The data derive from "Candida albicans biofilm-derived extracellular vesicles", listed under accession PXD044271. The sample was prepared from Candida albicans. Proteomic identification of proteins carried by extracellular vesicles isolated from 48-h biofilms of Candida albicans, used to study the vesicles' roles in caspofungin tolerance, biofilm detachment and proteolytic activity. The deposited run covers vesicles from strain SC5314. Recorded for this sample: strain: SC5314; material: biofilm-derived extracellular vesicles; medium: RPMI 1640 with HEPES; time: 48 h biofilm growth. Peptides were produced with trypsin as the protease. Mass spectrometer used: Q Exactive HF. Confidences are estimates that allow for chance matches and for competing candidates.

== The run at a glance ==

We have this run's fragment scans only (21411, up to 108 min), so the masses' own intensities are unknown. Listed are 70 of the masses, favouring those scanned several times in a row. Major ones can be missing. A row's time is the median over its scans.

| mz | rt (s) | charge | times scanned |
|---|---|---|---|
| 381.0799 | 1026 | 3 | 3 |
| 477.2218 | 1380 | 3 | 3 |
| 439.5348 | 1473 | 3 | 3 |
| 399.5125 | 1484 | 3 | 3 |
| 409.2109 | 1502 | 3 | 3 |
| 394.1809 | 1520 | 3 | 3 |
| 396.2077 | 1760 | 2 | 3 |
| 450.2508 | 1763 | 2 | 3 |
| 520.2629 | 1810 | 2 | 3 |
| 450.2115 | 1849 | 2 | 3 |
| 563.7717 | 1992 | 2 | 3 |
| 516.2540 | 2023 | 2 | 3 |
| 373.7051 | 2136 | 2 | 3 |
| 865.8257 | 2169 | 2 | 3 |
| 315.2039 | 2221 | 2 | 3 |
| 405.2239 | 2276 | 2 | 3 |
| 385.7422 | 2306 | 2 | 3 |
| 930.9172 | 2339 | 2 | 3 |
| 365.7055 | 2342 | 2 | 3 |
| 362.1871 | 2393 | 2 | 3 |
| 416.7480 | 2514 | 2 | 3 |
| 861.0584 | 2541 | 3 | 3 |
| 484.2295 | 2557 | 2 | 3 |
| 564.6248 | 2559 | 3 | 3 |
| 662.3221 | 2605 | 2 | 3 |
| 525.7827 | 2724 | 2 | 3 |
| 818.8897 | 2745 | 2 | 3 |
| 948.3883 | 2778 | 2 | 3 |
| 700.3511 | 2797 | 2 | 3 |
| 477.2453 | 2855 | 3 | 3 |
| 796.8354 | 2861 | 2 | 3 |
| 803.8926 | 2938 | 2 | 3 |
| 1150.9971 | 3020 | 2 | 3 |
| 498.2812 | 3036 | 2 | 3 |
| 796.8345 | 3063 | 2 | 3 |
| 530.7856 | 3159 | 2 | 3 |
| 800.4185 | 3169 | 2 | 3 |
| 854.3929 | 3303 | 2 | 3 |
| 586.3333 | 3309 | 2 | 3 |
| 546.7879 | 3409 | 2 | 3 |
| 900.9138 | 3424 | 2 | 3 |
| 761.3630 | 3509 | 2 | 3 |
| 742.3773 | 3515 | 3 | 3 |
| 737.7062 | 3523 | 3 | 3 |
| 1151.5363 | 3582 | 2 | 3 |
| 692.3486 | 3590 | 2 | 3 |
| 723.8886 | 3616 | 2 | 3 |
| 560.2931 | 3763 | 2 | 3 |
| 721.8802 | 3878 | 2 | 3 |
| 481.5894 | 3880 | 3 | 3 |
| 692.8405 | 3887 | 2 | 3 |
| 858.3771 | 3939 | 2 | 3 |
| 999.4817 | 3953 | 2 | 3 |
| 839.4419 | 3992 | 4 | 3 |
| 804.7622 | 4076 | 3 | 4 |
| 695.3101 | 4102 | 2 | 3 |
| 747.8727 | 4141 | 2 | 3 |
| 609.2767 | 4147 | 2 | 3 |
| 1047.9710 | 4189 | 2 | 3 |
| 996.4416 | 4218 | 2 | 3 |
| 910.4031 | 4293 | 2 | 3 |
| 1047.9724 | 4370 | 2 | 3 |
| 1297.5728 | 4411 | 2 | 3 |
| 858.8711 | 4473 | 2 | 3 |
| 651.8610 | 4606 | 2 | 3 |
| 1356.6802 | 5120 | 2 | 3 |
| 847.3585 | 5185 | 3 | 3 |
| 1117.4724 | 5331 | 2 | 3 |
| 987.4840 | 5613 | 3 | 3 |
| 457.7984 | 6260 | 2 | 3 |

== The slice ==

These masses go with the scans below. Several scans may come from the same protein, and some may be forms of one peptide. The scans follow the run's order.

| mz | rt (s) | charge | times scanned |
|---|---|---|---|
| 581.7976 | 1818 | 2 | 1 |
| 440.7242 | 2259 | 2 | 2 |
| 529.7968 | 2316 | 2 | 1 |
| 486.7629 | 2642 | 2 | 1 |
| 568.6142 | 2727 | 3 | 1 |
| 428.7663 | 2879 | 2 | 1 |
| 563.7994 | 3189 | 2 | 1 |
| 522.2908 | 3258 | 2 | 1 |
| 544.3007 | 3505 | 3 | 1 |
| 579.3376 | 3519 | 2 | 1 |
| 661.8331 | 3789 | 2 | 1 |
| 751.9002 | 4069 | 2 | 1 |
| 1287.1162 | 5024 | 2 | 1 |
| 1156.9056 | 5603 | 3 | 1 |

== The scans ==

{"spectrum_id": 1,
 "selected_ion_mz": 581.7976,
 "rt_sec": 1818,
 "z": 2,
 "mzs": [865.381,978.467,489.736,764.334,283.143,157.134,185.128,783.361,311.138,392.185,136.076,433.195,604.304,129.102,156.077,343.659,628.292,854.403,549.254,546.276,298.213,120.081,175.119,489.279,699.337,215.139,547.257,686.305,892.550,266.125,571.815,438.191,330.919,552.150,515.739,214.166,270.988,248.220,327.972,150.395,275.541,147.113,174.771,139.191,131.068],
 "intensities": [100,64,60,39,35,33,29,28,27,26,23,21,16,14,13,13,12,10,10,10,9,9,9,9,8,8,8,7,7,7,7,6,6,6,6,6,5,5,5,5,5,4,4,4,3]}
Possible peptides:
* ALITC[+57.0215]DEGKR: almost certain
Protein: Acetyl-coenzyme A synthetase 2 (ACS2, Q8NJN3)
What each peak is:
175.119  y1+
489.279  y4+
604.304  y5+
764.334  y6+
865.381  y7+
433.195  y7++
978.467  y8+
489.736  y8++
546.276  y9++
185.128  b2+
298.213  b3+
157.134  a2+
215.139  internal-IT

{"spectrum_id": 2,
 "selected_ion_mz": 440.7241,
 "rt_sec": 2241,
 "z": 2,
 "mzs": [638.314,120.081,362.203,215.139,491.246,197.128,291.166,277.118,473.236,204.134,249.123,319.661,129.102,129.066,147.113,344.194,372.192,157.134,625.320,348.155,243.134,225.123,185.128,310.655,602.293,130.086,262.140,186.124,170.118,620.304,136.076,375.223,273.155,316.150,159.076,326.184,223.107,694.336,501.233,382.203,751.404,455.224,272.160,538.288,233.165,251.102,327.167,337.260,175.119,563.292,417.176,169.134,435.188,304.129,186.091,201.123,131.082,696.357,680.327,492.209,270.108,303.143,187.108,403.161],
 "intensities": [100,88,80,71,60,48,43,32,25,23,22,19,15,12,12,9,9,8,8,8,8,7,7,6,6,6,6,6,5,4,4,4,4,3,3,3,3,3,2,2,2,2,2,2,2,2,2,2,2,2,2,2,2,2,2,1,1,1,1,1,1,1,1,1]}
Possible peptides:
* ELSFQEK: less likely
What each peak is:
147.113  y1+
638.314  y5+
319.661  y5++
751.404  y6+
243.134  b2+
129.102  y1-H2O+
130.086  y1-NH3+
620.304  y5-H2O+
310.655  y5-H2O++
225.123  b2-H2O+
215.139  a2+
492.209  internal-SFQE
120.081  imm F

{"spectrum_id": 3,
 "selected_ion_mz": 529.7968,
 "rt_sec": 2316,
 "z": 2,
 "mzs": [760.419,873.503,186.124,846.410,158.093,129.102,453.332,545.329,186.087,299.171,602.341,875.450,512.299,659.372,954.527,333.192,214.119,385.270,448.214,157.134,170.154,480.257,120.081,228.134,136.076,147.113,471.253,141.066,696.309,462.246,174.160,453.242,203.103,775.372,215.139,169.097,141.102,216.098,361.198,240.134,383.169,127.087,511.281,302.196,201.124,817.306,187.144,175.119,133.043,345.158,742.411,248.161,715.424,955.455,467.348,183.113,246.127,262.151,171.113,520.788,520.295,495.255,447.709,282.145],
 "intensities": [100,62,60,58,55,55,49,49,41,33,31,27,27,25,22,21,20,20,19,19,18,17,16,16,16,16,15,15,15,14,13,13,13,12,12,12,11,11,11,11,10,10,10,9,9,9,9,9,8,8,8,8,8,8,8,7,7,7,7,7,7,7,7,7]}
Possible peptides:
* NALTNPSLTK: almost certain
Protein: ATP synthase subunit 5, mitochondrial (ATP5, Q5A7P7)
What each peak is:
147.113  y1+
248.161  y2+
545.329  y5+
659.372  y6+
760.419  y7+
873.503  y8+
186.087  b2+
299.171  b3+
129.102  y1-H2O+
742.411  y7-H2O+
282.145  b3-NH3+
158.093  a2+
520.788  parent-H2O++

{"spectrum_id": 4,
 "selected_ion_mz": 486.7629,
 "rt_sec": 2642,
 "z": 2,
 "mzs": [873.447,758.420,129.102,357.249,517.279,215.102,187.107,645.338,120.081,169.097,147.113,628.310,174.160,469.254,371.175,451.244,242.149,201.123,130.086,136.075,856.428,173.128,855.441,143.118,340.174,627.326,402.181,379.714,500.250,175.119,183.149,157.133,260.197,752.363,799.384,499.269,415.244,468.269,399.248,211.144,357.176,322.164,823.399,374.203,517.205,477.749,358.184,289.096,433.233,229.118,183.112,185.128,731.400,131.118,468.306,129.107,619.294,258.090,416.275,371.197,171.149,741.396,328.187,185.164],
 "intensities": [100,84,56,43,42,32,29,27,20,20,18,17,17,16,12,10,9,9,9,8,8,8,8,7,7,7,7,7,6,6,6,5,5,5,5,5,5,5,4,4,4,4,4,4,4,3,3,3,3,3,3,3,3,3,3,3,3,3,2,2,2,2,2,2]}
Possible peptides:
* VDLQC[+57.0215]PIK: almost certain
Protein: Phosphatidylglycerol/phosphatidylinositol transfer protein (NPC2, Q5A8A2)
What each peak is:
147.113  y1+
260.197  y2+
357.249  y3+
517.279  y4+
645.338  y5+
758.420  y6+
379.714  y6++
873.447  y7+
215.102  b2+
328.187  b3+
129.102  y1-H2O+
130.086  y1-NH3+
499.269  y4-H2O+
500.250  y4-NH3+
628.310  y5-NH3+
741.396  y6-NH3+
371.197  y6-NH3++
855.441  y7-H2O+
856.428  y7-NH3+
187.107  a2+
183.149  internal-PI-CO
201.123  internal-DL-CO
211.144  internal-PI
229.118  internal-DL
242.149  internal-LQ
258.090  internal-C[+57.0215]P
289.096  internal-QC[+57.0215]
357.176  internal-DLQ
371.175  internal-C[+57.0215]PI
402.181  internal-LQC[+57.0215]
517.205  internal-DLQC[+57.0215]

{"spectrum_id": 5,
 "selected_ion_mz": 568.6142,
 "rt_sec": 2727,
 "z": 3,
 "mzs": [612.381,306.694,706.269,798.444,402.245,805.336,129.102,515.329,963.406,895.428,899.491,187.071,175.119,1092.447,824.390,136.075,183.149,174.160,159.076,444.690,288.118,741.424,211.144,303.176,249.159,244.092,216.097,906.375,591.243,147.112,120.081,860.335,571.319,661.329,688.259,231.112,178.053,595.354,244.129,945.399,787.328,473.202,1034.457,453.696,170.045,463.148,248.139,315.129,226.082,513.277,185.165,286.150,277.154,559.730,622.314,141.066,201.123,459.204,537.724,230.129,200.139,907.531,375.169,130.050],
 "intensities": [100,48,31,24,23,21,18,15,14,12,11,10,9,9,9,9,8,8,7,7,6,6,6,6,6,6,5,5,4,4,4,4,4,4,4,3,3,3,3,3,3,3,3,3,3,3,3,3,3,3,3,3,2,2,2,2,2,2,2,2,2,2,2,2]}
Possible peptides:
* KDMTDDVTGEPLVQR: almost certain
Protein: Adenylate kinase (ADK1, Q5A4Q1)
What each peak is:
175.119  y1+
303.176  y2+
402.245  y3+
515.329  y4+
612.381  y5+
306.694  y5++
741.424  y6+
798.444  y7+
899.491  y8+
244.129  b2+
375.169  b3+
591.243  b5+
706.269  b6+
805.336  b7+
453.696  b8++
963.406  b9+
1092.447  b10+
286.150  y2-NH3+
595.354  y5-NH3+
688.259  b6-H2O+
787.328  b7-H2O+
444.690  b8-H2O++
945.399  b9-H2O+
473.202  b9-H2O++
537.724  b10-H2O++
141.066  internal-TG-H2O
159.076  internal-TG
183.149  internal-PL-CO
187.071  internal-GE
201.123  internal-VT
211.144  internal-PL
288.118  internal-TGE
463.148  internal-DMTD

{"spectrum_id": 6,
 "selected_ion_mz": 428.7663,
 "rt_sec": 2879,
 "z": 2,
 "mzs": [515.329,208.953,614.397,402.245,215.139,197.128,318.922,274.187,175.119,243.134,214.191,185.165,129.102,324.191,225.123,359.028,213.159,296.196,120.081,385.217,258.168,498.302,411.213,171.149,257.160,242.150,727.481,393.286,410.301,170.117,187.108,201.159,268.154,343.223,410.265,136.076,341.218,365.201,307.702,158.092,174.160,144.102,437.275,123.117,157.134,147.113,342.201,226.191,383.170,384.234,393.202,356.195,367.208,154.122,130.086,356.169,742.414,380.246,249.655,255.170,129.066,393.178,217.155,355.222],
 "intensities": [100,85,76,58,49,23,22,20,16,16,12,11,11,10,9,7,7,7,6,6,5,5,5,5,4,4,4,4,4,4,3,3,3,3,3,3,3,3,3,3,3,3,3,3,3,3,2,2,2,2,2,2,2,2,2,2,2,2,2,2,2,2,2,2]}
Possible peptides:
* ELVLQVR: almost certain
Protein: Acetyl-coenzyme A synthetase 2 (ACS2, Q8NJN3)
What each peak is:
175.119  y1+
274.187  y2+
402.245  y3+
515.329  y4+
258.168  y4++
614.397  y5+
307.702  y5++
727.481  y6+
243.134  b2+
342.201  b3+
158.092  y1-NH3+
257.160  y2-NH3+
384.234  y3-H2O+
385.217  y3-NH3+
498.302  y4-NH3+
249.655  y4-NH3++
225.123  b2-H2O+
324.191  b3-H2O+
437.275  b4-H2O+
215.139  a2+
185.165  internal-LV-CO
213.159  internal-LV
242.150  internal-LQ
341.218  internal-VLQ

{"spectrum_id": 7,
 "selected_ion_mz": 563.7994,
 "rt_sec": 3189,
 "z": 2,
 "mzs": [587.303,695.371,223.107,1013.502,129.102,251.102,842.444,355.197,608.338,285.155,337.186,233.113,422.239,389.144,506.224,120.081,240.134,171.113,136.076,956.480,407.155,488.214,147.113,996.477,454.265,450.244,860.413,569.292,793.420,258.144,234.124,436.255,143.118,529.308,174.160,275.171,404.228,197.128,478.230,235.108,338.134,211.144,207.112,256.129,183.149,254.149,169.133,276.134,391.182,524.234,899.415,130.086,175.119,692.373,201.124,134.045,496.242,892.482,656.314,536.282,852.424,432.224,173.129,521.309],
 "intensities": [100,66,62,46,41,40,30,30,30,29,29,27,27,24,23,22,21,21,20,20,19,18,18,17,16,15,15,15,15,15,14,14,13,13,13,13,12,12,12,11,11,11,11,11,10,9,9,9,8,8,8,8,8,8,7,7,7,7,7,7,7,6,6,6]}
Possible peptides:
* LGNFSSVFQK: almost certain
Protein: ATP synthase subunit 5, mitochondrial (ATP5, Q5A7P7)
What each peak is:
147.113  y1+
275.171  y2+
422.239  y3+
521.309  y4+
608.338  y5+
695.371  y6+
842.444  y7+
956.480  y8+
1013.502  y9+
171.113  b2+
285.155  b3+
432.224  b4+
852.424  b8+
129.102  y1-H2O+
130.086  y1-NH3+
258.144  y2-NH3+
404.228  y3-H2O+
996.477  y9-NH3+
143.118  a2+
120.081  imm F

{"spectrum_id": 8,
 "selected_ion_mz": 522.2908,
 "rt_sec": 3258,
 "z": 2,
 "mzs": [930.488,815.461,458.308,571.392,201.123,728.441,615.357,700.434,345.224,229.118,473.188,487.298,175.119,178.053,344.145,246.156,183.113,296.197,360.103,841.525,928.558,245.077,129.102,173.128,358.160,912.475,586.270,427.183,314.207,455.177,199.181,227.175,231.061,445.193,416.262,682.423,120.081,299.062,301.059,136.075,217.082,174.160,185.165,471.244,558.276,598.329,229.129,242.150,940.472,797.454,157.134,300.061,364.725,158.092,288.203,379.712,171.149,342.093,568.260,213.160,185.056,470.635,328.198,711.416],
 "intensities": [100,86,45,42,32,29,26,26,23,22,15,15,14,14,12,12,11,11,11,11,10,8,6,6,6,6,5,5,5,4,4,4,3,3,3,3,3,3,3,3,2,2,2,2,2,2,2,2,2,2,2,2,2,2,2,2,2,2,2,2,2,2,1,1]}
Possible peptides:
* IDDELLVAR: almost certain
Protein: Adenylate kinase (ADK1, Q5A4Q1)
What each peak is:
175.119  y1+
246.156  y2+
345.224  y3+
458.308  y4+
571.392  y5+
700.434  y6+
815.461  y7+
930.488  y8+
229.118  b2+
344.145  b3+
473.188  b4+
586.270  b5+
158.092  y1-NH3+
229.129  y2-NH3+
328.198  y3-NH3+
682.423  y6-H2O+
797.454  y7-H2O+
912.475  y8-H2O+
455.177  b4-H2O+
568.260  b5-H2O+
201.123  a2+
445.193  a4+
558.276  a5+
185.165  internal-LV-CO
199.181  internal-LL-CO
213.160  internal-LV
217.082  internal-DE-CO
227.175  internal-LL
231.061  internal-DD
245.077  internal-DE
342.093  internal-DDE-H2O
358.160  internal-DEL
360.103  internal-DDE
471.244  internal-DELL
Another precursor seems to contribute: LSILQAQLR (2+), giving y2+ 288.203, b3+ 314.207, y3+ 416.262, y4+ 487.298, y5+ 615.357, y6+ 728.441, y7+ 841.525, y8+ 928.558

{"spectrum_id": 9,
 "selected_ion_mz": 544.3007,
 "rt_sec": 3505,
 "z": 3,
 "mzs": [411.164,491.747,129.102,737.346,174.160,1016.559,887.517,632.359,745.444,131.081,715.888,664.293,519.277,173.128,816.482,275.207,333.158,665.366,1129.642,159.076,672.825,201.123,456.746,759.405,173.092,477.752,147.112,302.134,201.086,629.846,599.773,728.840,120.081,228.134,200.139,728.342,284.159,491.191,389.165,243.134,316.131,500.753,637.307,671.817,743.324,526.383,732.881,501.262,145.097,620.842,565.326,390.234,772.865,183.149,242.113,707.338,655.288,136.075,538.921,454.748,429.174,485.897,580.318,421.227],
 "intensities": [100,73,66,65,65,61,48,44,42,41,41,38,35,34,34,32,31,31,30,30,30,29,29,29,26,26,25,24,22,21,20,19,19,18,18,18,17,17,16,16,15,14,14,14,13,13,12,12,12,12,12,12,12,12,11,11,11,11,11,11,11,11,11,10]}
Possible peptides:
* LSTAEIEAALIEDKK: almost certain
Protein: Acetyl-coenzyme A synthetase 2 (ACS2, Q8NJN3)
What each peak is:
147.112  y1+
275.207  y2+
390.234  y3+
519.277  y4+
632.359  y5+
745.444  y6+
816.482  y7+
887.517  y8+
1016.559  y9+
1129.642  y10+
565.326  y10++
629.846  y11++
665.366  y12++
715.888  y13++
759.405  y14++
201.123  b2+
129.102  y1-H2O+
501.262  y4-H2O+
620.842  y11-H2O++
284.159  b3-H2O+
173.128  a2+
302.134  internal-TAE
389.165  internal-STAE

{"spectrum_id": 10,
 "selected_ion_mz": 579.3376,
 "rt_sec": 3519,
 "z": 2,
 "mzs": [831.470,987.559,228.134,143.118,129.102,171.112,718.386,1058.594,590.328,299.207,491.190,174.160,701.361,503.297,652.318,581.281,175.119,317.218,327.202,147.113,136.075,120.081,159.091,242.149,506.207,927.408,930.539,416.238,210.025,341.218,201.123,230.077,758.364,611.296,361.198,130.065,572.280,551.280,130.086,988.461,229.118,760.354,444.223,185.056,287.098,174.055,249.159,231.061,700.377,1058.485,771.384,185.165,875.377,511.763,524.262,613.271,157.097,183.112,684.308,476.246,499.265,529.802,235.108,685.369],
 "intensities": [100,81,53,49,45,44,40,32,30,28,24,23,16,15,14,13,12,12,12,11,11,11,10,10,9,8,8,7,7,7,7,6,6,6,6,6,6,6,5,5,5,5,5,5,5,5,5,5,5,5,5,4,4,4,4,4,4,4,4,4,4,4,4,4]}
Possible peptides:
* VAGVLQSWGIK: almost certain
Protein: Acetyl-coenzyme A synthetase 2 (ACS2, Q8NJN3)
What each peak is:
147.113  y1+
317.218  y3+
503.297  y4+
590.328  y5+
718.386  y6+
831.470  y7+
416.238  y7++
930.539  y8+
987.559  y9+
1058.594  y10+
529.802  y10++
171.112  b2+
228.134  b3+
327.202  b4+
129.102  y1-H2O+
130.086  y1-NH3+
299.207  y3-H2O+
700.377  y6-H2O+
701.361  y6-NH3+
143.118  a2+
157.097  internal-GV
242.149  internal-LQ
341.218  internal-VLQ
444.223  internal-SWGI
159.091  imm W

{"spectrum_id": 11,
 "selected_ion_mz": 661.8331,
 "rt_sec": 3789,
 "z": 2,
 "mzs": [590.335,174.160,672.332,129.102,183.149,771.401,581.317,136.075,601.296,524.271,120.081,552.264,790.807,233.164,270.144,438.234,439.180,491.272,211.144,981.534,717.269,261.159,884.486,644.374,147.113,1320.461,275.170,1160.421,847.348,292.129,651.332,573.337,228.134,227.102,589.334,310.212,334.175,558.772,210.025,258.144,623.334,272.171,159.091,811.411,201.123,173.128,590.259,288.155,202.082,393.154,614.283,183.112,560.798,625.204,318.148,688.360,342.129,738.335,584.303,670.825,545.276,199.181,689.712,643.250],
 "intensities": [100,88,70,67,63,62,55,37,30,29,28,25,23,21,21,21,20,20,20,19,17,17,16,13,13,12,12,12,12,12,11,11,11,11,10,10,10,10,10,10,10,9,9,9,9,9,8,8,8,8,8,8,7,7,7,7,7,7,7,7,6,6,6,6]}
Possible peptides:
* [-17.0265]-QTEPIVAYYQK: almost certain
Protein: Adenylate kinase (ADK1, Q5A4Q1)
What each peak is:
147.113  y1+
275.170  y2+
438.234  y3+
601.296  y4+
672.332  y5+
771.401  y6+
884.486  y7+
981.534  y8+
491.272  y8++
342.129  b3+
439.180  b4+
552.264  b5+
651.332  b6+
129.102  y1-H2O+
258.144  y2-NH3+
524.271  a5+
623.334  a6+
310.212  internal-PIV
334.175  internal-VAY
136.075  imm Y

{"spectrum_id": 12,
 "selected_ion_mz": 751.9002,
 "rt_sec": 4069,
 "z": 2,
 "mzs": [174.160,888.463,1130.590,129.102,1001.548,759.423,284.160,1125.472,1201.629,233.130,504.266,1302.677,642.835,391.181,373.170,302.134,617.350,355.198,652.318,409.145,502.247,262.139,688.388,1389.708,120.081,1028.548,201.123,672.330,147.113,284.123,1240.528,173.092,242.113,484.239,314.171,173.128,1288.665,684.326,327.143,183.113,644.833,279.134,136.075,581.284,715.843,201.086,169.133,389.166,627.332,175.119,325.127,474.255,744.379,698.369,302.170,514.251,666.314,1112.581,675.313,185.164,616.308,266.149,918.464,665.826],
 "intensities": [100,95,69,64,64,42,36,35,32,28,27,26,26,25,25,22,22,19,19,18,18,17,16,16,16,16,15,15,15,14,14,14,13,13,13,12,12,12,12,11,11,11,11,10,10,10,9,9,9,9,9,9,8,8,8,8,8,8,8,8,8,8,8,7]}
Compared with scan 9, the neutral mass is about 128.09 Da lighter. Recurring here: that scan's b2+ and y1+. Shifted by that mass: that scan's y3+ to 262.139 (y2+ here), y4+ to 391.181 (y3+ here), y5+ to 504.266 (y4+ here), y6+ to 617.350 (y5+ here), y7+ to 688.388 (y6+ here).
Possible peptides:
* LSTAEIEAALIEDK: almost certain
Protein: Acetyl-coenzyme A synthetase 2 (ACS2, Q8NJN3)
What each peak is:
147.113  y1+
262.139  y2+
391.181  y3+
504.266  y4+
617.350  y5+
688.388  y6+
759.423  y7+
888.463  y8+
1001.548  y9+
1130.590  y10+
1201.629  y11+
1302.677  y12+
1389.708  y13+
201.123  b2+
302.170  b3+
502.247  b5+
744.379  b7+
129.102  y1-H2O+
373.170  y3-H2O+
1112.581  y10-H2O+
642.835  y12-H2O++
183.113  b2-H2O+
284.160  b3-H2O+
355.198  b4-H2O+
484.239  b5-H2O+
173.128  a2+
474.255  a5+
173.092  internal-TA
201.086  internal-AE
284.123  internal-TAE-H2O
302.134  internal-TAE
314.171  internal-AEI
389.166  internal-STAE

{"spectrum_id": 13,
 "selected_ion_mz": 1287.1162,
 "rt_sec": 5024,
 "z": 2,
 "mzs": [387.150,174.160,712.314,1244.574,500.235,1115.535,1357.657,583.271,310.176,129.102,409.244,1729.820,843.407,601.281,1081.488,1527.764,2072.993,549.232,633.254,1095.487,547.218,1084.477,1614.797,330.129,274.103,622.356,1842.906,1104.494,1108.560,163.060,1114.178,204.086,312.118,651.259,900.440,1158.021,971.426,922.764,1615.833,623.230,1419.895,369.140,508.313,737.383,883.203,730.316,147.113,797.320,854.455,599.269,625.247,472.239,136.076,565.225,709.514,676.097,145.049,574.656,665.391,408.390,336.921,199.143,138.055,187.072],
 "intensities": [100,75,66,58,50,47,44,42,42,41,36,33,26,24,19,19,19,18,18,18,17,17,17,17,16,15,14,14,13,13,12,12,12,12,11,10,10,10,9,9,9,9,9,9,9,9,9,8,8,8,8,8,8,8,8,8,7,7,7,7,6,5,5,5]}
Possible peptides: none found

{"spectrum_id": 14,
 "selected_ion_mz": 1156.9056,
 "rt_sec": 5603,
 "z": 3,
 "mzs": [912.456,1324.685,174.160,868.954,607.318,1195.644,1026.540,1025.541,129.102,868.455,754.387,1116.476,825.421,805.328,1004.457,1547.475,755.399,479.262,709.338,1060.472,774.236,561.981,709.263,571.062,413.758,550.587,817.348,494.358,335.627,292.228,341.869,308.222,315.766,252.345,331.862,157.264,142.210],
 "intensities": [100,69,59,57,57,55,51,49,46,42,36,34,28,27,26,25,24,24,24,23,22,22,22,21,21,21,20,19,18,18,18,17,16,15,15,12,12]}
Possible peptides:
* VSSNEADQLGDISTLSNPQSVEGIISAFGAQFGK as its M+2 isotope: highly likely
Protein: Acetyl-coenzyme A synthetase 2 (ACS2, Q8NJN3)
What each peak is:
479.262  y4+
607.318  y6+
754.387  y7+
825.421  y8+
912.456  y9+
1025.541  y10+
1195.644  y12+
1324.685  y13+
868.455  y17++
1116.476  b11+
129.102  y1-H2O+
868.954  y17++ M+1
1026.540  y10+ M+1

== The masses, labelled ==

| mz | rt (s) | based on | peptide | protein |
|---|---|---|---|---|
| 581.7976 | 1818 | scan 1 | ALITC[+57.0215]DEGKR | ACS2 |
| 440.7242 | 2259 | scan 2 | ELSFQEK (only a guess) | - |
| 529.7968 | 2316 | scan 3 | NALTNPSLTK | ATP5 |
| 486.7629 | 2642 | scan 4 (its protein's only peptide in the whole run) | VDLQC[+57.0215]PIK | NPC2 (rests on one peptide) |
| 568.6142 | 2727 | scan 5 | KDMTDDVTGEPLVQR | ADK1 |
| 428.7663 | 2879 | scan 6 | ELVLQVR | ACS2 |
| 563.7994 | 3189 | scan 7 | LGNFSSVFQK | ATP5 |
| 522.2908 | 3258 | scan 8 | IDDELLVAR | ADK1 |
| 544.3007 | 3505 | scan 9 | LSTAEIEAALIEDKK | ACS2 |
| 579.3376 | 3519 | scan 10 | VAGVLQSWGIK | ACS2 |
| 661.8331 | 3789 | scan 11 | [-17.0265]-QTEPIVAYYQK | ADK1 |
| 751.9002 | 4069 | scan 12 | LSTAEIEAALIEDK | ACS2 |
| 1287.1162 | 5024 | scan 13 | unknown | - |
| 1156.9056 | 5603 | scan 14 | VSSNEADQLGDISTLSNPQSVEGIISAFGAQFGK as its M+2 isotope | ACS2 |

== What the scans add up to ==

- Scans 1, 6, 9, 10, 12 and 14: 6 peptides of Acetyl-coenzyme A synthetase 2 (ACS2, Q8NJN3). These scans cover residues 136-146, 198-207, 544-558, 597-603 and 637-670 of its 671 residues.
- Scans 3 and 7: 2 peptides of ATP synthase subunit 5, mitochondrial (ATP5, Q5A7P7). These scans cover residues 66-75 and 108-117 of its 205 residues.
- Scans 5, 8 and 11: 3 peptides of Adenylate kinase (ADK1, Q5A4Q1). These scans cover residues 149-157, 180-194 and 212-222 of its 249 residues.